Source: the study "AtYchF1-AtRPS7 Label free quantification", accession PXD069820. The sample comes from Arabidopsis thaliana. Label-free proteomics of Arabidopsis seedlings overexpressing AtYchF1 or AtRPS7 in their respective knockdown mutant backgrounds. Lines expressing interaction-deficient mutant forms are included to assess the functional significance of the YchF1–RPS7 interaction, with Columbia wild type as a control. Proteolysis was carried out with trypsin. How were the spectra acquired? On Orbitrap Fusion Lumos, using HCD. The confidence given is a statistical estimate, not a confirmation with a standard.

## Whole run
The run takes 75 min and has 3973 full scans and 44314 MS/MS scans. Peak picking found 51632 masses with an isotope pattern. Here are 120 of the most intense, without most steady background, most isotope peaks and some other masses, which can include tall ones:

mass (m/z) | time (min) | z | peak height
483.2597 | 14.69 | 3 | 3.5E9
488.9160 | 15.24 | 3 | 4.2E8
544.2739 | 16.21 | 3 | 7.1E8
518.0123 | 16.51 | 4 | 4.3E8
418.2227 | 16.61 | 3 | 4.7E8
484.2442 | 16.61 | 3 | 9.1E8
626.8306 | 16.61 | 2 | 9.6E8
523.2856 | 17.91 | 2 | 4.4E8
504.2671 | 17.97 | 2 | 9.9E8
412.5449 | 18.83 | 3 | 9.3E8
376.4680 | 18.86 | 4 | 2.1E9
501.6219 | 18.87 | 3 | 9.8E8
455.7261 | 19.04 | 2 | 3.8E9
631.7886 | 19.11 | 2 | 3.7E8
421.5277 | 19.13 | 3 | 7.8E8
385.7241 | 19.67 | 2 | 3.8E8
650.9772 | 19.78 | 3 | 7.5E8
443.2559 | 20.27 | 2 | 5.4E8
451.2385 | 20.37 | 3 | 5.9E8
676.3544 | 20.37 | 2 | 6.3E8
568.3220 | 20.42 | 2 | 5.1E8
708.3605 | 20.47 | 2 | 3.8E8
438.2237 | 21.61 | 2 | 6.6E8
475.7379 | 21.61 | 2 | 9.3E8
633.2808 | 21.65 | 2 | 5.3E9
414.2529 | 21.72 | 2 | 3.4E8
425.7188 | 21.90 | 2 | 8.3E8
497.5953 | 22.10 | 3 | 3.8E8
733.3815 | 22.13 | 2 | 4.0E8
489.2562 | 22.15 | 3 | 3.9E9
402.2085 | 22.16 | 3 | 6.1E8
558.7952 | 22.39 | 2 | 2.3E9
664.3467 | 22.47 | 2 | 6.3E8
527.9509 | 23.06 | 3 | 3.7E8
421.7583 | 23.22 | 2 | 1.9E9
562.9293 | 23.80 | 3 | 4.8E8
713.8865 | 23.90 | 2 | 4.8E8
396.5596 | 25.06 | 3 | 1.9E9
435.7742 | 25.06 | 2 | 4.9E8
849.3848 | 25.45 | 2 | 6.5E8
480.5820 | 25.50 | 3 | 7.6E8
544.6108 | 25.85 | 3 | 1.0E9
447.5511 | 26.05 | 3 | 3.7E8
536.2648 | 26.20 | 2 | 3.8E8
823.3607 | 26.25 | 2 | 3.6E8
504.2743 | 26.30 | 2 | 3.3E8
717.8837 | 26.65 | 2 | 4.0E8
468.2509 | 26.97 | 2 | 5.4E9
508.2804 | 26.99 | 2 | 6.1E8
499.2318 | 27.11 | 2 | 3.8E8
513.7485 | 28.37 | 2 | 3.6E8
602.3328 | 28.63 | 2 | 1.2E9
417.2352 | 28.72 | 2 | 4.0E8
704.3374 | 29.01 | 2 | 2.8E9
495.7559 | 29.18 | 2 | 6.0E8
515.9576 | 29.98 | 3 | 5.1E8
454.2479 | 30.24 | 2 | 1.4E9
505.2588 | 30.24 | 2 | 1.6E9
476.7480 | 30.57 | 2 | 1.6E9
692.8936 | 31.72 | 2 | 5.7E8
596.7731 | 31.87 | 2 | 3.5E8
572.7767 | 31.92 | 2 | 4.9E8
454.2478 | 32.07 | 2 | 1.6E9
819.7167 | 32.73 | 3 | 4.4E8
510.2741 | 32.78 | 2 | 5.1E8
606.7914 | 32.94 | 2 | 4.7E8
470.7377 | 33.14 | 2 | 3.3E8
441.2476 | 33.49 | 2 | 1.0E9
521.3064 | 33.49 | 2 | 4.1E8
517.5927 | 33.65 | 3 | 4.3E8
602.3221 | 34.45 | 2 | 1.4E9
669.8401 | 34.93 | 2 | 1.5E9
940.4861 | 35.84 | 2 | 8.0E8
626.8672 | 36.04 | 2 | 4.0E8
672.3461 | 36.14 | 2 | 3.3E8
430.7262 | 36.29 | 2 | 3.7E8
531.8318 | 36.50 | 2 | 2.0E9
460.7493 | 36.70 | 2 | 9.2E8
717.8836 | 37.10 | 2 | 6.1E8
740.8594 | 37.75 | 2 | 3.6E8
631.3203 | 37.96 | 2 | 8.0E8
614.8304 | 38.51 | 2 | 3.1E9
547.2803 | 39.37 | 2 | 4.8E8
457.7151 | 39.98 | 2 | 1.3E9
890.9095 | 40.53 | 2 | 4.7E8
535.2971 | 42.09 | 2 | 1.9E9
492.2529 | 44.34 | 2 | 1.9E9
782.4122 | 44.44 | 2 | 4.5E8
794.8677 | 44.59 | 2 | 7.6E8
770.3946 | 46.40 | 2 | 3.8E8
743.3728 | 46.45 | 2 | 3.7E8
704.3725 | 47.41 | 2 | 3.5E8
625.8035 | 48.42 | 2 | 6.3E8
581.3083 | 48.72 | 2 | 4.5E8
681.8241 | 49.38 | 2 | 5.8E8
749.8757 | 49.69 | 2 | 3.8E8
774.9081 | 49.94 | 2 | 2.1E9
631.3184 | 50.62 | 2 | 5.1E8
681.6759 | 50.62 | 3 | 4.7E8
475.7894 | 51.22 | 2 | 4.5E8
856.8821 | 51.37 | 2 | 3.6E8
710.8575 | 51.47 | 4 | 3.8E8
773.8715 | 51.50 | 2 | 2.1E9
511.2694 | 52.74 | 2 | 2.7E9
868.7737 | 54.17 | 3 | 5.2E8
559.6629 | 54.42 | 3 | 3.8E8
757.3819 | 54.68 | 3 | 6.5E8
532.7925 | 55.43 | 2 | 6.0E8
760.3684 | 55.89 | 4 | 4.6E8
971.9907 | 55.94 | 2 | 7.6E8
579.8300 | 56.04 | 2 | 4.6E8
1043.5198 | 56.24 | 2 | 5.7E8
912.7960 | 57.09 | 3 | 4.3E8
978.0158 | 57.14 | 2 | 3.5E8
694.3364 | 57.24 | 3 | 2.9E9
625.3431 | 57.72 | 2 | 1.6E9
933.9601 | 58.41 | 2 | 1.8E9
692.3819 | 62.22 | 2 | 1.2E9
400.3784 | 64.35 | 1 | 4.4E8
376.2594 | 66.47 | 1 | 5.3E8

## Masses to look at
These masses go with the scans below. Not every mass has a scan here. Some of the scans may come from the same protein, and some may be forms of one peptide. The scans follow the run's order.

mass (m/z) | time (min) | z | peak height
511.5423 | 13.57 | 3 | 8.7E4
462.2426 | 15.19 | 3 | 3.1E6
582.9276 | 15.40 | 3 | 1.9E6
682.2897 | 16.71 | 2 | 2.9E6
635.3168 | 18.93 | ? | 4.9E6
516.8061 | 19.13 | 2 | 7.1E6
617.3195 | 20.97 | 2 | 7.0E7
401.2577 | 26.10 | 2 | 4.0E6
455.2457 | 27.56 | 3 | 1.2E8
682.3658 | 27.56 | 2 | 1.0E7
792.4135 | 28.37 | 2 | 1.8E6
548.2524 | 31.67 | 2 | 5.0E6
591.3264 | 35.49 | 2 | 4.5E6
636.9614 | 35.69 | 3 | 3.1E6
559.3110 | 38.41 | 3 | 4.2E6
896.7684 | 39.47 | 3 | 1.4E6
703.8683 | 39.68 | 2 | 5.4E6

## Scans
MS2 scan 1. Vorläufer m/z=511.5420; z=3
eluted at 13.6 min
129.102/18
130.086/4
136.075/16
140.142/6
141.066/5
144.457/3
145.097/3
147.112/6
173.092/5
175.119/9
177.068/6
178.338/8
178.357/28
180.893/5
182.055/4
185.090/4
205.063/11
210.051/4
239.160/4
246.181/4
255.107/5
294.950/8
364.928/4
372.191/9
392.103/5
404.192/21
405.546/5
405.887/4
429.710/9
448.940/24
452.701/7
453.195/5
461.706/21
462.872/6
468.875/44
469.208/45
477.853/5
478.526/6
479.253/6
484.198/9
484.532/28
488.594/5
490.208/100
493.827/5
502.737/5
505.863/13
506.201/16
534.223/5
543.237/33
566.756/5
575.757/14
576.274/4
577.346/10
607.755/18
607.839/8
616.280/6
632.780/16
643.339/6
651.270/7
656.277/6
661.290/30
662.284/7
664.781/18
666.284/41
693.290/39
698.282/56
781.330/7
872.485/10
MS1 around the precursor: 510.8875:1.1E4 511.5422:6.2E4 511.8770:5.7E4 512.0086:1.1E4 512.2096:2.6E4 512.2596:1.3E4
Peptide: M(ox)GNEYDREEM(ox)AR (99%)
Identified fragments: immonium Y at 136.075, b2-CH4SO+ at 141.066, y1+ at 175.119, a2+ at 177.068, b2+ at 205.063, b3-CH4SO+ at 255.107, y6-CH4SO++ at 372.191, y6++ at 404.192, y7-CH4SO++ at 429.710, y7-H2O++ at 452.701, y7-NH3++ at 453.195, y7++ at 461.706, parent-CH4SO+++ at 490.208, parent-NH3+++ at 505.863, b8++ at 506.201, y8++ at 543.237, y9-CH4SO++ at 575.757, y9++ at 607.755, y10-CH4SO++ at 632.780, y5+ at 651.270, y11-CH4SO++ at 661.290, y10++ at 664.781, y11++ at 693.290

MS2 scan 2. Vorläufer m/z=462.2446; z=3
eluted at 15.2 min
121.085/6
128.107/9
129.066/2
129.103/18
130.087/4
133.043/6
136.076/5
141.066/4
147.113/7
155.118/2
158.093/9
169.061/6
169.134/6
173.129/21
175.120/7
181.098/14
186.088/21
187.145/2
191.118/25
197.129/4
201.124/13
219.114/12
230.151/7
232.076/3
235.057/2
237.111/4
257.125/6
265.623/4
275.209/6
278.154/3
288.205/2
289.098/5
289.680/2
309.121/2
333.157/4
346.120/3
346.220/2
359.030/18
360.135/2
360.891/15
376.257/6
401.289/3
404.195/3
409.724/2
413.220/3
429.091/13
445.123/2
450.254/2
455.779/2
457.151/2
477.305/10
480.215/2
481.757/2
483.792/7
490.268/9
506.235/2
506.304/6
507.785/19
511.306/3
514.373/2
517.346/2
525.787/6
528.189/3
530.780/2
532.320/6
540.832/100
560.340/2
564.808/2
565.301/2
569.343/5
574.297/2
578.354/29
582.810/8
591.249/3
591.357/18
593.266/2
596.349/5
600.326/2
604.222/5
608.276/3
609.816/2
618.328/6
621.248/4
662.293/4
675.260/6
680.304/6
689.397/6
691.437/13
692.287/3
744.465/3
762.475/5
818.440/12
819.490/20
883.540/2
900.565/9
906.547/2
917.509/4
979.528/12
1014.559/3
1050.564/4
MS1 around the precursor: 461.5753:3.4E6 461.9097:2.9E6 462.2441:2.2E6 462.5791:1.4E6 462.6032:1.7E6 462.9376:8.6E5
Peptide: GQANPVEGDTLKR (90%)
Identified fragments: a2+ at 158.093, b2-NH3+ at 169.061, y1+ at 175.120, b2+ at 186.088, b3+ at 257.125, y7++ at 409.724, y8-H2O++ at 450.254, y9++ at 507.785, y4+ at 517.346, y10++ at 564.808, y11++ at 600.326, y6+ at 689.397, y7+ at 818.440, y8+ at 917.509, y9+ at 1014.559
Likely also present: FANAC(cam)GAITTTKK, charge 3, m/z 461.58; its peaks: y1+ at 147.113, b2+ at 219.114, y2+ at 275.209, b3+ at 333.157, y3+ at 376.257, b4+ at 404.195, y4+ at 477.305, y5+ at 578.354, b6+ at 621.248, y6+ at 691.437, b7+ at 692.287, y7+ at 762.475, y9+ at 979.528, y10+ at 1050.564

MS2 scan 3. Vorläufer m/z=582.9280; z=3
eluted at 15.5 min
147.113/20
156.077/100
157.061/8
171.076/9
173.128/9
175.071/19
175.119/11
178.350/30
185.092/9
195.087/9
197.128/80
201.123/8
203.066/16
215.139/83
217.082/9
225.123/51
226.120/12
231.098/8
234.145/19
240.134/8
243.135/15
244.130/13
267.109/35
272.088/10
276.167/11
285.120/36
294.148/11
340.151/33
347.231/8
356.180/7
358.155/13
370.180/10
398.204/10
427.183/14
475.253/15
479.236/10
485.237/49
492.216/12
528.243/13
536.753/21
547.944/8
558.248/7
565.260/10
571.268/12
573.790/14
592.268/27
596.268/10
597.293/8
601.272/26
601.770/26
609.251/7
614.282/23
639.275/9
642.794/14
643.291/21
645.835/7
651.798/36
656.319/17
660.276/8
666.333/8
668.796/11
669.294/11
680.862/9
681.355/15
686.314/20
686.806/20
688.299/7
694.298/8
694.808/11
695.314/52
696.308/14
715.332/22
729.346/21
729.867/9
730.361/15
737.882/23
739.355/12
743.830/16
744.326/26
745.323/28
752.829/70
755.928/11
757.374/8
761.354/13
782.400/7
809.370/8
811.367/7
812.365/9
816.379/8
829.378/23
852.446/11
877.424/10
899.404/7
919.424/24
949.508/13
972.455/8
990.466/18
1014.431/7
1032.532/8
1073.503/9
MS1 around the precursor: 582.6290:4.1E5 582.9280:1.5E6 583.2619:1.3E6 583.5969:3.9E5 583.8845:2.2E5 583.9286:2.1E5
Peptide: ELDSTEDKNTESIEH (99%)
Identified fragments: y1+ at 156.077, internal-SI-CO at 173.128, internal-DS-CO at 175.071, internal-SI at 201.123, internal-DS at 203.066, a2+ at 215.139, internal-ES at 217.082, b2-H2O+ at 225.123, internal-TE at 231.098, b2+ at 243.135, internal-DK at 244.130, y2-H2O+ at 267.109, y2+ at 285.120, b3-H2O+ at 340.151, y3+ at 398.204, b4-H2O+ at 427.183, y8++ at 479.236, y4+ at 485.237, y9-NH3++ at 528.243, y9++ at 536.753, b10-H2O++ at 558.248, y10-H2O++ at 592.268, y5-H2O+ at 596.268, y10++ at 601.272, y10++ isotope at 601.770, y5+ at 614.282, y11-H2O++ at 642.794, y11-NH3++ at 643.291, y11++ at 651.798, y12-H2O++ at 686.314, y12-NH3++ at 686.806, y12++ at 695.314, y6+ at 715.332, y13-H2O++ at 743.830, y13-H2O++ isotope at 744.326, y13++ at 752.829, y14++ at 809.370, y7-H2O+ at 811.367, y7+ at 829.378, b9-H2O+ at 1014.431

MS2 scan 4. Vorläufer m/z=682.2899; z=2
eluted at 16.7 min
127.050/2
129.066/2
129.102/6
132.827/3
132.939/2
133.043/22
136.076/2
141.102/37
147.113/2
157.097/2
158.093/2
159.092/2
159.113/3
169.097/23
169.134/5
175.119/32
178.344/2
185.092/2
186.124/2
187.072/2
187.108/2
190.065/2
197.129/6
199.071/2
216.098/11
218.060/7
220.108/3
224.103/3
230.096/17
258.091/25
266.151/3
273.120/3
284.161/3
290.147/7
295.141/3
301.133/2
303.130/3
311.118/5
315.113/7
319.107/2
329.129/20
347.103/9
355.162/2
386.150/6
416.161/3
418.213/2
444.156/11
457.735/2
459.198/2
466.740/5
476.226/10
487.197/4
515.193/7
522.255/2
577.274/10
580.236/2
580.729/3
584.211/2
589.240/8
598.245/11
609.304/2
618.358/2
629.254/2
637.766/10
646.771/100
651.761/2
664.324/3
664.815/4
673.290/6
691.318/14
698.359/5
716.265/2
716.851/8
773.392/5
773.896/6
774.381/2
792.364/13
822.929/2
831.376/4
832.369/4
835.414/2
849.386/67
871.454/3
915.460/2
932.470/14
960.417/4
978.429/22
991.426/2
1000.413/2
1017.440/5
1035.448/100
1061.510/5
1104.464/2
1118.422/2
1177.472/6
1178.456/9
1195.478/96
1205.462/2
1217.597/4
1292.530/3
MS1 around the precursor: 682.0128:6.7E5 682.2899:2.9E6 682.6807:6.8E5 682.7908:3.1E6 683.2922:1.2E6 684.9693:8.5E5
Peptide: APC(cam)GEGTNTWDR (99%)
Identified fragments: immonium C(cam) at 133.043, a2+ at 141.102, y1-NH3+ at 158.093, immonium W at 159.092, b2+ at 169.097, y1+ at 175.119, internal-GE at 187.072, internal-C(cam)G-CO at 190.065, internal-TN at 216.098, internal-C(cam)G at 218.060, internal-PC(cam)-CO at 230.096, internal-PC(cam) at 258.091, y2-NH3+ at 273.120, y2+ at 290.147, a3+ at 301.133, b3-H2O+ at 311.118, internal-PC(cam)G at 315.113, b3+ at 329.129, internal-C(cam)GE at 347.103, b4+ at 386.150, internal-PC(cam)GE at 444.156, y3-NH3+ at 459.198, y3+ at 476.226, a5+ at 487.197, b5+ at 515.193, y4+ at 577.274, y10-H2O++ at 589.240, y10++ at 598.245, y11-H2O++ at 637.766, y11++ at 646.771, parent-H2O++ at 673.290, y5+ at 691.318, y6+ at 792.364, y7-H2O+ at 831.376, y7+ at 849.386, y8-H2O+ at 960.417, y8+ at 978.429, y9-H2O+ at 1017.440, y9+ at 1035.448, y10-H2O+ at 1177.472, y10-NH3+ at 1178.456, y10+ at 1195.478, y11+ at 1292.530

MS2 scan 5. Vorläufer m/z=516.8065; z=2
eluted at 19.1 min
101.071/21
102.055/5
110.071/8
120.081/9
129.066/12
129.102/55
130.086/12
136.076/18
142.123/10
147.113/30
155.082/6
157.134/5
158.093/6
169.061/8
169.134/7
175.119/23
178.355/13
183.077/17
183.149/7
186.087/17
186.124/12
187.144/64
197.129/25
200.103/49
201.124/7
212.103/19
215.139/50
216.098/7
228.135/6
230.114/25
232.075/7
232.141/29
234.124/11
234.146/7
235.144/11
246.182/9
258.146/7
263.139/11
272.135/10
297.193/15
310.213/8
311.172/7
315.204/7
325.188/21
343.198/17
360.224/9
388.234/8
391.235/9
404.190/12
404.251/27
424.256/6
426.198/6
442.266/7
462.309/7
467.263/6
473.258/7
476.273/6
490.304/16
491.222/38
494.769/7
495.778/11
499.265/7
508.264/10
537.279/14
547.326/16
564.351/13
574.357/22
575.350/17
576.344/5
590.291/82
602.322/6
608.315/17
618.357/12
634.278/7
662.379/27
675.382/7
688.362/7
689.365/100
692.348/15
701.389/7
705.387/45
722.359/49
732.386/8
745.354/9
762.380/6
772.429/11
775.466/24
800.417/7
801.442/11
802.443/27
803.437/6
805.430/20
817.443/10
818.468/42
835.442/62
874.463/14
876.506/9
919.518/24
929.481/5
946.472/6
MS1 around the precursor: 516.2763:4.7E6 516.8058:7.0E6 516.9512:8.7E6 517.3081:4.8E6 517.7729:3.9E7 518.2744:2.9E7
Peptide: ITLSSK(carb)NVK (90%)
Identified fragments: y1-H2O+ at 129.102, y1-NH3+ at 130.086, y1+ at 147.113, a2+ at 187.144, b2-H2O+ at 197.129, b2+ at 215.139, y2+ at 246.182, b3-H2O+ at 310.213, y3-NH3+ at 343.198, y3+ at 360.224, y5+ at 618.357, y6-NH3+ at 688.362, y6+ at 705.387, y7-NH3+ at 801.442, y7+ at 818.468, y8+ at 919.518

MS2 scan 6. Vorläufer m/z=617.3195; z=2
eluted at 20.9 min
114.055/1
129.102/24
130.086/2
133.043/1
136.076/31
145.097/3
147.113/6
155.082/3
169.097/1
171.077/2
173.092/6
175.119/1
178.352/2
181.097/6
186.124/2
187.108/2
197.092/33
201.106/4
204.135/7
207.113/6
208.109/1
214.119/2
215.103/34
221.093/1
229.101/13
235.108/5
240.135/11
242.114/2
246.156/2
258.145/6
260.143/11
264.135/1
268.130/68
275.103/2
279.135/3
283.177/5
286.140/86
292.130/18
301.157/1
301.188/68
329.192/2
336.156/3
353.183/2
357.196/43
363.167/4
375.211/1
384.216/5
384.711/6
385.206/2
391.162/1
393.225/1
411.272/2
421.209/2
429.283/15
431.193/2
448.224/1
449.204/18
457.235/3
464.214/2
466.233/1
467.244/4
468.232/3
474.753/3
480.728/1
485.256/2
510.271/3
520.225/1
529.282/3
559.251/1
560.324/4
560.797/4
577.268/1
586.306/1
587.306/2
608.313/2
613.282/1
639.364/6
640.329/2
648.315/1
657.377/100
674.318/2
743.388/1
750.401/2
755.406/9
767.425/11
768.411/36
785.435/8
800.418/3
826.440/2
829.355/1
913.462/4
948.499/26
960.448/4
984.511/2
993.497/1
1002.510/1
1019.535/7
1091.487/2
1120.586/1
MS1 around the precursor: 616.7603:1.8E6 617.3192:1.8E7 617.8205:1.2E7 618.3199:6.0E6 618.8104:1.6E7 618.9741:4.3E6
Peptide: (ac)-ATAYQPMKPGK (99%)
Identified fragments: b1+ at 114.055, y1-H2O+ at 129.102, y1-NH3+ at 130.086, immonium Y at 136.076, internal-TA-CO at 145.097, y1+ at 147.113, internal-PG at 155.082, internal-TA at 173.092, y2-H2O+ at 186.124, a2+ at 187.108, b2-H2O+ at 197.092, internal-PM-CO at 201.106, y2+ at 204.135, internal-AY-CO at 207.113, b2+ at 215.103, internal-PM at 229.101, internal-AY at 235.108, a3+ at 258.145, internal-MK at 260.143, internal-YQ-CO at 264.135, b3-H2O+ at 268.130, y3-H2O+ at 283.177, b3+ at 286.140, internal-YQ at 292.130, y3+ at 301.188, y6++ at 329.192, internal-TAY at 336.156, internal-PMK at 357.196, internal-AYQ at 363.167, y7-NH3++ at 384.711, y7++ at 393.225, y4-H2O+ at 411.272, a4+ at 421.209, y4+ at 429.283, b4-H2O+ at 431.193, b4+ at 449.204, internal-TAYQ at 464.214, y8++ at 474.753, internal-QPMK at 485.256, y9++ at 510.271, internal-YQPM at 520.225, b5-H2O+ at 559.251, y5+ at 560.324, y10++ at 560.797, b5+ at 577.268, parent-H2O++ at 608.313, y6+ at 657.377, b6+ at 674.318, y7-NH3+ at 768.411, y7+ at 785.435, y8+ at 948.499, y9-NH3+ at 1002.510, y9+ at 1019.535, y10+ at 1120.586

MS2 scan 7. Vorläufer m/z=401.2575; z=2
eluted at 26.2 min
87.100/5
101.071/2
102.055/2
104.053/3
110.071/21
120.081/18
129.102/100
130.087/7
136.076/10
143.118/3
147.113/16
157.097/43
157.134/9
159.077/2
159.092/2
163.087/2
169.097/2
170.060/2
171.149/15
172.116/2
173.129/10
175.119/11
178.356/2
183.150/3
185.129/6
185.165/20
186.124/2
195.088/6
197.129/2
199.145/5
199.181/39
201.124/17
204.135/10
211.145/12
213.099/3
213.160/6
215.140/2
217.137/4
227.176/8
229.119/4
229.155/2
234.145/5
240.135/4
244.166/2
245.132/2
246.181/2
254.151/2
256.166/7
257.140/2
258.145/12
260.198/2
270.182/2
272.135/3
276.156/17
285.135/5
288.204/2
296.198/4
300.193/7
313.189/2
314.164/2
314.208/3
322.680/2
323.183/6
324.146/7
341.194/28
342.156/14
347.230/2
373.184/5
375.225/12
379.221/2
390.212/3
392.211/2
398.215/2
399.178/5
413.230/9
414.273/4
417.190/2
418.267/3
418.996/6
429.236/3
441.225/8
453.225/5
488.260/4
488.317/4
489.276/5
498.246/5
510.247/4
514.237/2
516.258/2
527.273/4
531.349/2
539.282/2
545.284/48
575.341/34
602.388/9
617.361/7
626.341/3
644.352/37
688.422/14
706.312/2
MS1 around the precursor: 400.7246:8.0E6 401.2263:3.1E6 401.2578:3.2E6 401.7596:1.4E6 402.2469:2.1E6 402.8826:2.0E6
Peptide: IISLVEK (98%)
Identified fragments: immonium E at 102.055, y1-H2O+ at 129.102, y1-NH3+ at 130.087, y1+ at 147.113, a2+ at 199.181, b2+ at 227.176, y2-H2O+ at 258.145, y2+ at 276.156, b3-H2O+ at 296.198, b3+ at 314.208, y3+ at 375.225, y5+ at 575.341, y6+ at 688.422

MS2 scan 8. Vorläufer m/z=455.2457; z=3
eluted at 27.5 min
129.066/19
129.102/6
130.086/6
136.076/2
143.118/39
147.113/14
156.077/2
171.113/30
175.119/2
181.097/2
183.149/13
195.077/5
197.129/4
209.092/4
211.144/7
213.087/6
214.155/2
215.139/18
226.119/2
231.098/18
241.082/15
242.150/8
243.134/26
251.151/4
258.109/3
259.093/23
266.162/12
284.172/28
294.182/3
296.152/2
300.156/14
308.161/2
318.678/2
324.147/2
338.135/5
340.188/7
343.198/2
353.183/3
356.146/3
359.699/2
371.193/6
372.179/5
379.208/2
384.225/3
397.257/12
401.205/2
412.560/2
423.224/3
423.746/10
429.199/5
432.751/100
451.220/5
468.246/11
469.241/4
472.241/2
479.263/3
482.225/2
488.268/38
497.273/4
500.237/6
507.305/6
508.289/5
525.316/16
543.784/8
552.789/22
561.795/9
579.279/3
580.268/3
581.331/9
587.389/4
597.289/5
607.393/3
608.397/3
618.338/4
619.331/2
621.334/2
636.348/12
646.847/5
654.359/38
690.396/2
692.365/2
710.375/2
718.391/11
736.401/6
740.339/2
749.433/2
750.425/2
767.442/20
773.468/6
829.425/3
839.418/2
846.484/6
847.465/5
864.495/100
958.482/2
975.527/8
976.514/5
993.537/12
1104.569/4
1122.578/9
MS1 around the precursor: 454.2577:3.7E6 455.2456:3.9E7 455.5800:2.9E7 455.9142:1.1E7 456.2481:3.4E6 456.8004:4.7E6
Peptide: AGLEEPLEQIHK (99%)
Identified fragments: b2+ at 129.066, y1-H2O+ at 129.102, y1-NH3+ at 130.086, internal-GL-CO at 143.118, y1+ at 147.113, internal-GL at 171.113, internal-PL-CO at 183.149, internal-PL at 211.144, a3+ at 214.155, internal-LE-CO at 215.139, internal-EE-CO at 231.098, internal-EE-H2O at 241.082, b3+ at 242.150, internal-LE at 243.134, internal-IH at 251.151, internal-EQ at 258.109, internal-EE at 259.093, y2-H2O+ at 266.162, y2+ at 284.172, internal-GLE at 300.156, y5-H2O++ at 318.678, internal-EEP-H2O at 338.135, internal-EPL at 340.188, a4+ at 343.198, b4-H2O+ at 353.183, internal-EEP at 356.146, b4+ at 371.193, internal-LEE at 372.179, internal-QIH at 379.208, y6++ at 384.225, y3+ at 397.257, y10+++ at 412.560, y7-H2O++ at 423.746, internal-GLEE at 429.199, y7++ at 432.751, internal-PLEQ at 468.246, a5+ at 472.241, b5-H2O+ at 482.225, y8-H2O++ at 488.268, y8++ at 497.273, b5+ at 500.237, y4-H2O+ at 507.305, y4-NH3+ at 508.289, y4+ at 525.316, y9-H2O++ at 552.789, y9++ at 561.795, b6-H2O+ at 579.279, internal-PLEQI at 581.331, b6+ at 597.289, y10++ at 618.338, y5-H2O+ at 636.348, y11++ at 646.847, y5+ at 654.359, b7-H2O+ at 692.365, b7+ at 710.375, internal-PLEQIH at 718.391, y6-H2O+ at 749.433, y6+ at 767.442, b8+ at 839.418, y7-H2O+ at 846.484, y7-NH3+ at 847.465, y7+ at 864.495, y8-H2O+ at 975.527, y8-NH3+ at 976.514, y8+ at 993.537, y9-H2O+ at 1104.569, y9+ at 1122.578

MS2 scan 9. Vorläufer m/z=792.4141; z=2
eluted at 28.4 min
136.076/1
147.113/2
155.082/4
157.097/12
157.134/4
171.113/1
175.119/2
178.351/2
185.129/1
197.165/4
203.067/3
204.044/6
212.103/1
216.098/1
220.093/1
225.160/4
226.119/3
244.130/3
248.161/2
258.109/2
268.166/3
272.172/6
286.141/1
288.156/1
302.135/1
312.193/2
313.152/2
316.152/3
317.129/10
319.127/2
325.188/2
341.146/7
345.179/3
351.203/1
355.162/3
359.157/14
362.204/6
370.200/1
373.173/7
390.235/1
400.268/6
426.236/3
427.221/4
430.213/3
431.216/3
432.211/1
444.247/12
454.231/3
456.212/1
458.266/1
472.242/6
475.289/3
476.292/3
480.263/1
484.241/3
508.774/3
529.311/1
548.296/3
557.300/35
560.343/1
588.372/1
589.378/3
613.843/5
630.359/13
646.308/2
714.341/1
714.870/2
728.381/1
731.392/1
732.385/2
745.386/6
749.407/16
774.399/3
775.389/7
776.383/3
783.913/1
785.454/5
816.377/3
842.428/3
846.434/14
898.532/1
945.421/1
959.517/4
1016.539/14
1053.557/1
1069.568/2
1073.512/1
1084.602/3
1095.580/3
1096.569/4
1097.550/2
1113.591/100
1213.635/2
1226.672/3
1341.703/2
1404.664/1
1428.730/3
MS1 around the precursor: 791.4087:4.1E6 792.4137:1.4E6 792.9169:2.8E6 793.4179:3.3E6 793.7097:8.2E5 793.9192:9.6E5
Peptide: EAGLEGELPQGIKDK (90%)
Identified fragments: y1+ at 147.113, y2-H2O+ at 244.130, b3+ at 258.109, y3+ at 390.235, y5+ at 560.343, parent-NH3++ at 783.913, y7+ at 785.454, y8+ at 898.532, y10+ at 1084.602, y11+ at 1213.635
Likely also present: GVSDLPGLTDTEKPR, charge 2, m/z 792.92; its peaks: b2+ at 157.097, y1+ at 175.119, y2+ at 272.172, b4+ at 359.157, y3+ at 400.268, b5+ at 472.242, y4+ at 529.311, y5+ at 630.359, y6+ at 745.386, y7+ at 846.434, y8+ at 959.517, y9+ at 1016.539, y10+ at 1113.591, y11+ at 1226.672, y12+ at 1341.703, y13+ at 1428.730

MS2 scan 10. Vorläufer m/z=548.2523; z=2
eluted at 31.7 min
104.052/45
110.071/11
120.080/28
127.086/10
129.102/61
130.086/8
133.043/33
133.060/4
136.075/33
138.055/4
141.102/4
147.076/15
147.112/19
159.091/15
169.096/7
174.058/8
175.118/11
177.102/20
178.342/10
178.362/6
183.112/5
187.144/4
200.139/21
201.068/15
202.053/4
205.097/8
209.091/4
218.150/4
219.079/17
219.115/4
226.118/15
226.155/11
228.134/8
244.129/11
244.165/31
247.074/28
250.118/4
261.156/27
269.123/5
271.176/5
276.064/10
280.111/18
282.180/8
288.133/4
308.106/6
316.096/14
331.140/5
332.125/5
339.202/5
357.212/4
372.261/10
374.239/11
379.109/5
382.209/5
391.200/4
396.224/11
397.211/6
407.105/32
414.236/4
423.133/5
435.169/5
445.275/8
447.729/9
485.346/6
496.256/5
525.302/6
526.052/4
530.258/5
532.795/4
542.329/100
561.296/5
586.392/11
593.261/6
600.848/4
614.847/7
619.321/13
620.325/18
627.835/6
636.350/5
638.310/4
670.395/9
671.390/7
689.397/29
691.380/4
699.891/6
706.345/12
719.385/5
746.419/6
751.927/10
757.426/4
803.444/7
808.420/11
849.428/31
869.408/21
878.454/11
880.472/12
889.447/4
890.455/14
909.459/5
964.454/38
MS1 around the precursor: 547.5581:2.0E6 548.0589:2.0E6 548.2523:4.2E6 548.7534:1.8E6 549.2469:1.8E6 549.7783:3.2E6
Peptide: MDC(cam)FPALNK (99%)
Identified fragments: immonium M at 104.052, immonium F at 120.080, y1-H2O+ at 129.102, y1-NH3+ at 130.086, immonium C(cam) at 133.043, y1+ at 147.112, a2+ at 219.079, y2-NH3+ at 244.129, b2+ at 247.074, y2+ at 261.156, internal-PAL at 282.180, y3-NH3+ at 357.212, y3+ at 374.239, a3+ at 379.109, internal-PALN at 396.224, b3+ at 407.105, internal-DC(cam)F at 423.133, y4+ at 445.275, y5-NH3+ at 525.302, y5+ at 542.329, y6+ at 689.397, y7+ at 849.428, y8+ at 964.454

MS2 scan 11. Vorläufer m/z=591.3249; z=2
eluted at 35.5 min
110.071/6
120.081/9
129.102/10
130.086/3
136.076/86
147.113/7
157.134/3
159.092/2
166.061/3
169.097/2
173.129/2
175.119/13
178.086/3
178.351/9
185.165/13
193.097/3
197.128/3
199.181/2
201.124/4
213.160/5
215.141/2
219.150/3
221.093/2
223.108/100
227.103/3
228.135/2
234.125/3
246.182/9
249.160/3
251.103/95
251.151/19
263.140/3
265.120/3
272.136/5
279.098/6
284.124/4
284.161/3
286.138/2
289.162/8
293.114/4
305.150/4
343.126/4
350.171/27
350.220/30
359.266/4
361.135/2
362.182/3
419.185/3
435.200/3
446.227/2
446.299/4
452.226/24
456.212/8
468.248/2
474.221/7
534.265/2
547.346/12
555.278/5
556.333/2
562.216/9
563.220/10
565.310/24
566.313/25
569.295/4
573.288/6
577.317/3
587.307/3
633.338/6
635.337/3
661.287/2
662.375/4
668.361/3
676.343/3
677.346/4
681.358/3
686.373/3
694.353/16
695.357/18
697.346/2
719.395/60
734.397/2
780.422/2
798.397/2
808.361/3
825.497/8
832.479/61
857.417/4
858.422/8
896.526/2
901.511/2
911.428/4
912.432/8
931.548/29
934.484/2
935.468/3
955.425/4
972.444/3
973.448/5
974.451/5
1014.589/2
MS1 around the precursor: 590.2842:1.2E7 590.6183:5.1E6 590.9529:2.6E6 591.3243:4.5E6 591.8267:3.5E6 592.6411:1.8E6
Peptide: SYVLGDTSIVK (99%)
Identified fragments: y1-H2O+ at 129.102, y1-NH3+ at 130.086, immonium Y at 136.076, y1+ at 147.113, internal-SI-CO at 173.129, internal-VL-CO at 185.165, internal-SI at 201.124, internal-VL at 213.160, a2+ at 223.108, y2+ at 246.182, b2+ at 251.103, internal-YV at 263.140, internal-LGD at 286.138, b3+ at 350.171, y3+ at 359.266, internal-GDTS at 361.135, y4+ at 446.299, y5+ at 547.346, y6+ at 662.375, y7+ at 719.395, y8+ at 832.479, y9+ at 931.548
Likely also present: IHVPEGYDYELYNR, charge 3, m/z 589.95; its peaks: y1+ at 175.119, b2+ at 251.151, y2+ at 289.162, b3+ at 350.220, y3+ at 452.226, y4+ at 565.310, b6+ at 633.338, y5+ at 694.353, y6+ at 857.417, b8+ at 911.428, y7+ at 972.444

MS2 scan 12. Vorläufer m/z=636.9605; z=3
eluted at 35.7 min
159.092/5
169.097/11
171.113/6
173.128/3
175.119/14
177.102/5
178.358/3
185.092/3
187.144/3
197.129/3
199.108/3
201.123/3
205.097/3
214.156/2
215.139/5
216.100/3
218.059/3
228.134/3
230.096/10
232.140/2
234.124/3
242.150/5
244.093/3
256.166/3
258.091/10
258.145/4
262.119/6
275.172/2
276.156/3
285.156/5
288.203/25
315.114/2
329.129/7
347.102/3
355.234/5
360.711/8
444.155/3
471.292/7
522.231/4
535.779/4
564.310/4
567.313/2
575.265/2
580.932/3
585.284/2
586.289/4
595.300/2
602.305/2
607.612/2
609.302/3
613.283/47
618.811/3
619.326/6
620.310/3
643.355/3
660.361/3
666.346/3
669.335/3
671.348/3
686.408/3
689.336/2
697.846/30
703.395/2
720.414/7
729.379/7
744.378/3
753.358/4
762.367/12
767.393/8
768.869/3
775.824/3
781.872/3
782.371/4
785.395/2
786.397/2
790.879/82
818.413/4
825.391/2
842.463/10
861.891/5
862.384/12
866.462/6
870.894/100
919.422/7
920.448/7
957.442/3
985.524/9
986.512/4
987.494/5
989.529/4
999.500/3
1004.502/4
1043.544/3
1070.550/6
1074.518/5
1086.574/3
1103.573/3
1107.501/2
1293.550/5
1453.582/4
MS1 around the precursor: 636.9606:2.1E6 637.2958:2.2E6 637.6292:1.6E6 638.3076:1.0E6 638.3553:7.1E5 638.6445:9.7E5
Against scan 4, this peptide measures about 545.29 Da heavier. Recurring here: scan 4's b2+, b3+ and y1+. Shifted by that mass, divided by the ion's charge: that scan's y10++ to 870.894 (y14++ here), y11++ to 919.422 (y15++ here).
Peptide: APC(cam)GEGTNTWDRFELR (99%)
Identified fragments: immonium W at 159.092, b2+ at 169.097, y1+ at 175.119, internal-TN at 216.100, internal-C(cam)G at 218.059, internal-PC(cam)-CO at 230.096, internal-GEG at 244.093, internal-PC(cam) at 258.091, y2+ at 288.203, internal-PC(cam)G at 315.114, b3+ at 329.129, internal-C(cam)GE at 347.102, y5++ at 360.711, internal-PC(cam)GE at 444.155, y4+ at 564.310, y14+++ at 580.932, y15+++ at 613.283, y9++ at 618.811, y10++ at 669.335, y11-NH3++ at 689.336, y11++ at 697.846, y5-NH3+ at 703.395, y5+ at 720.414, y12-H2O++ at 753.358, y12++ at 762.367, y13-H2O++ at 781.872, y13-NH3++ at 782.371, y13++ at 790.879, y6-NH3+ at 818.413, y14-H2O++ at 861.891, y14-NH3++ at 862.384, y14++ at 870.894, y15++ at 919.422, y7-NH3+ at 1004.502

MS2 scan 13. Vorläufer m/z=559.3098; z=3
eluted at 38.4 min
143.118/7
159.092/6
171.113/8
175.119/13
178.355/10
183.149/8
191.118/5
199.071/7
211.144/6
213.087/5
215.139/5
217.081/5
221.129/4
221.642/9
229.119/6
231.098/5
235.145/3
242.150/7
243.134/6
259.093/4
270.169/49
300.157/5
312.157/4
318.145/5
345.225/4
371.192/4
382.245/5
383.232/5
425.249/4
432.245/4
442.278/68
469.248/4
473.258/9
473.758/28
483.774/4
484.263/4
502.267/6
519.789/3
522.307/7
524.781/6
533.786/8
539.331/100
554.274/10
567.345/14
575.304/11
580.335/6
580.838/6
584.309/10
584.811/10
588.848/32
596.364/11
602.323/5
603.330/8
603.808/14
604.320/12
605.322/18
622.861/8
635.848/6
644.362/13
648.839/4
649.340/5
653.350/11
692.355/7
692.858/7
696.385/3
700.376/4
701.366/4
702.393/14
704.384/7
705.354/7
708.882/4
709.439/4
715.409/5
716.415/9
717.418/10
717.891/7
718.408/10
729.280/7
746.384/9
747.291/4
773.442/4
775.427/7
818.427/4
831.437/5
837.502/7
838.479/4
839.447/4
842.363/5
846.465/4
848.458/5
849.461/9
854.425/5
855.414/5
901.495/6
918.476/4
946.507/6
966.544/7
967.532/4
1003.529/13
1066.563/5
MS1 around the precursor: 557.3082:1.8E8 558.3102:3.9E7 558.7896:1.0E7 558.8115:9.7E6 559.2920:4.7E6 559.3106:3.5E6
Compared with scan 8, the neutral mass is about 312.19 Da heavier. The peaks in common include scan 8's b3+ and b4+. Moved by the same mass, divided by the ion's charge: scan 8's y2+ to 596.364 (y4+ here), y3+ to 709.439 (y5+ here), y4+ to 837.502 (y6+ here), y5+ to 966.544 (y7+ here), y7++ to 588.848 (y9++ here).
Peptide: AGLEEPLEQIHK(carb)IR (90%)
Identified fragments: y1+ at 175.119, y3-NH3++ at 221.642, b3+ at 242.150, internal-GLE at 300.157, b4+ at 371.192, y3-NH3+ at 442.278, y7++ at 483.774, y9-NH3++ at 580.335, y9-NH3++ isotope at 580.838, y9++ at 588.848, y4+ at 596.364, y10-H2O++ at 644.362, b7-H2O+ at 692.355, y11-H2O++ at 708.882, y5+ at 709.439, y11++ at 717.891, y6+ at 837.502, y7+ at 966.544

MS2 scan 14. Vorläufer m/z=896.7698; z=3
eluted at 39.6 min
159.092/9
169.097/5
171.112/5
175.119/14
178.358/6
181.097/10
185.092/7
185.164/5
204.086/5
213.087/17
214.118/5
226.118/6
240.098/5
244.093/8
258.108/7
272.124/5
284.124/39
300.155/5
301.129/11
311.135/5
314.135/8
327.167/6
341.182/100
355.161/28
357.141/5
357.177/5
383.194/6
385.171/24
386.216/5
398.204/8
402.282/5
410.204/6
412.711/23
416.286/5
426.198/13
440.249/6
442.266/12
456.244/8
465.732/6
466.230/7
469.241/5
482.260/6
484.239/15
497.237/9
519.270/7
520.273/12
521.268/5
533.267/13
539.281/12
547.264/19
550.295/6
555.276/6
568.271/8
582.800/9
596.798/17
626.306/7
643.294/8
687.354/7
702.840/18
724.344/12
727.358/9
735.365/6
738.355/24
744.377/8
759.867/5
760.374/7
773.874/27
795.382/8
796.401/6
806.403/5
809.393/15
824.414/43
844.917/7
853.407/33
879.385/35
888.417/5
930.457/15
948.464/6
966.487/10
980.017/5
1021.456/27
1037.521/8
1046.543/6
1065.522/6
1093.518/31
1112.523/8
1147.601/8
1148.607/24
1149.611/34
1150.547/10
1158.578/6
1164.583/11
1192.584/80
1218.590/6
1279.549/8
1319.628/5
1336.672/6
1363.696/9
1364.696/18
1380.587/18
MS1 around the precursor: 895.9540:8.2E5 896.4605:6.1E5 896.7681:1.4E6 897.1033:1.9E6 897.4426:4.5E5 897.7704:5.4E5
Peptide: AVEIHHGWYVPDAAAAAPSE(cam)AVPMAA (65%)
Identified fragments: immonium W at 159.092, b2+ at 171.112, internal-AAA at 214.118, internal-DAA at 258.108, internal-PDA at 284.124, b3+ at 300.155, internal-AAPS at 327.167, internal-PDAA at 355.161, internal-E(cam)AV at 357.177, internal-VPDA at 383.194, internal-PDAAA at 426.198, b8++ at 465.732, b8++ isotope at 466.230, internal-PDAAAA at 497.237, b9++ at 547.264, b5+ at 550.295, b10++ at 596.798, b6+ at 687.354, b12++ at 702.840, b13++ at 738.355, b7+ at 744.377, b14++ at 773.874, b15++ at 809.393, b16++ at 844.917, b8+ at 930.457, a9+ at 1065.522, b9+ at 1093.518, b22++ at 1150.547, b10+ at 1192.584

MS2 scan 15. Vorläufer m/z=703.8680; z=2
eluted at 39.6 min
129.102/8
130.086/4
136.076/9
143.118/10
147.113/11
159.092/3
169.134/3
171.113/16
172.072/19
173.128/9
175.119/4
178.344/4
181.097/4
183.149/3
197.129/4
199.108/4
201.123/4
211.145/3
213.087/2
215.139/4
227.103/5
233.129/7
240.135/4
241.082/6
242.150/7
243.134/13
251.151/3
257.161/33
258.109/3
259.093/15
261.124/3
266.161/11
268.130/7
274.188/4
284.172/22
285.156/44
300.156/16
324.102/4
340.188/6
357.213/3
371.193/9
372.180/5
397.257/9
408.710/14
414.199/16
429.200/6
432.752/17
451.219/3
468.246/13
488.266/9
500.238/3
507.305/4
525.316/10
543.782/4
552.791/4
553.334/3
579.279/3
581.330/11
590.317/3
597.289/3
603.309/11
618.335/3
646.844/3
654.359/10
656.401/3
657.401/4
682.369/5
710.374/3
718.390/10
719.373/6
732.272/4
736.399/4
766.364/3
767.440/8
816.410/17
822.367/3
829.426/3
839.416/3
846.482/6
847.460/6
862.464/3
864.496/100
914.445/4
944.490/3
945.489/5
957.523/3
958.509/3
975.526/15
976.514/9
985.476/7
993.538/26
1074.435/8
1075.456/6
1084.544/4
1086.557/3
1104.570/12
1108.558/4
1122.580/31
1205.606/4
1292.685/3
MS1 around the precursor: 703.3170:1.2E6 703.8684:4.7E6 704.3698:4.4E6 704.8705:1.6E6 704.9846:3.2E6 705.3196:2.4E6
Compared with scan 8, this peptide measures about 43.01 Da heavier. The peaks in common include that scan's y5+, y6+, y7+, y7++, y8+, y9+, y10++ and y11++. Moved by the same mass: that scan's b2+ to 172.072, b3+ to 285.156, b4+ to 414.199.
Peptide: (carb)-AGLEEPLEQIHK (90%)
Identified fragments: y1-H2O+ at 129.102, y1-NH3+ at 130.086, internal-GL-CO at 143.118, y1+ at 147.113, internal-GL at 171.113, b2+ at 172.072, internal-PL-CO at 183.149, internal-EP-CO at 199.108, internal-PL at 211.145, internal-LE-CO at 215.139, internal-EP at 227.103, internal-EE-H2O at 241.082, internal-QI at 242.150, internal-LE at 243.134, internal-IH at 251.151, a3+ at 257.161, internal-EQ at 258.109, internal-EE at 259.093, y2-H2O+ at 266.161, y2+ at 284.172, b3+ at 285.156, internal-GLE at 300.156, internal-EPL at 340.188, internal-LEQ at 371.193, y3+ at 397.257, b4+ at 414.199, internal-GLEE at 429.200, y7++ at 432.752, internal-PLEQ at 468.246, y8-H2O++ at 488.266, y4-H2O+ at 507.305, y4+ at 525.316, y9-H2O++ at 552.791, internal-PLEQI at 581.330, y10++ at 618.335, y11++ at 646.844, y5+ at 654.359, internal-PLEQIH at 718.390, y6+ at 767.440, y7-H2O+ at 846.482, y7+ at 864.496, y8-H2O+ at 975.526, y8-NH3+ at 976.514, y8+ at 993.538, y9-H2O+ at 1104.570, y9+ at 1122.580, y11+ at 1292.685

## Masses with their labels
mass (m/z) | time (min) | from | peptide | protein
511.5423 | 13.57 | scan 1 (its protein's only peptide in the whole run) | M(ox)GNEYDREEM(ox)AR | PERK1 (rests on one peptide)
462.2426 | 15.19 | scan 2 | GQANPVEGDTLKR | VLN4
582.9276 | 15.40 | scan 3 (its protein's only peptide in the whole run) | ELDSTEDKNTESIEH | hypothetical protein (A0A7G2E352) (rests on one peptide)
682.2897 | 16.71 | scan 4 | APC(cam)GEGTNTWDR | RPS20A (or a close relative)
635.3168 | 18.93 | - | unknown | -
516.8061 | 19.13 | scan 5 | ITLSSK(carb)NVK | RPS20A (or a close relative)
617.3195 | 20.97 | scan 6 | (ac)-ATAYQPMKPGK | RPS20A
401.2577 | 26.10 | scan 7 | IISLVEK | MVD1 (or a close relative)
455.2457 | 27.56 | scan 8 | AGLEEPLEQIHK | RPS20A
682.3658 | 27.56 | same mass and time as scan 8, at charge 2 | AGLEEPLEQIHK | RPS20A
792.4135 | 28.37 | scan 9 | EAGLEGELPQGIKDK | MVD1
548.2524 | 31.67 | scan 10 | MDC(cam)FPALNK | SEC13A
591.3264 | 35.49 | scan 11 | SYVLGDTSIVK | MVD1
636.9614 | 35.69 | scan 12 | APC(cam)GEGTNTWDRFELR | RPS20A (or a close relative)
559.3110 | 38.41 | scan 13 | AGLEEPLEQIHK(carb)IR | RPS20A
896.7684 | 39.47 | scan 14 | AVEIHHGWYVPDAAAAAPSE(cam)AVPMAA (uncertain) | RPS20, if the peptide is right
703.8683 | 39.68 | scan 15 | (carb)-AGLEEPLEQIHK | RPS20A

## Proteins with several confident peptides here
- Scans 4, 5, 6, 8, 12, 13 and 15: 6 peptides of Small ribosomal subunit protein uS10z/uS10x (RPS20A, P49200). These scans cover residues 2-35 and 73-88 of its 124 residues. 3 of the peptides could also come from a close relative.
- Scans 7, 9 and 11: 3 peptides of Diphosphomevalonate decarboxylase MVD1, peroxisomal (MVD1, O23722). These scans cover residues 289-295 and 346-371 of its 412 residues. 1 of the peptides could also come from a close relative.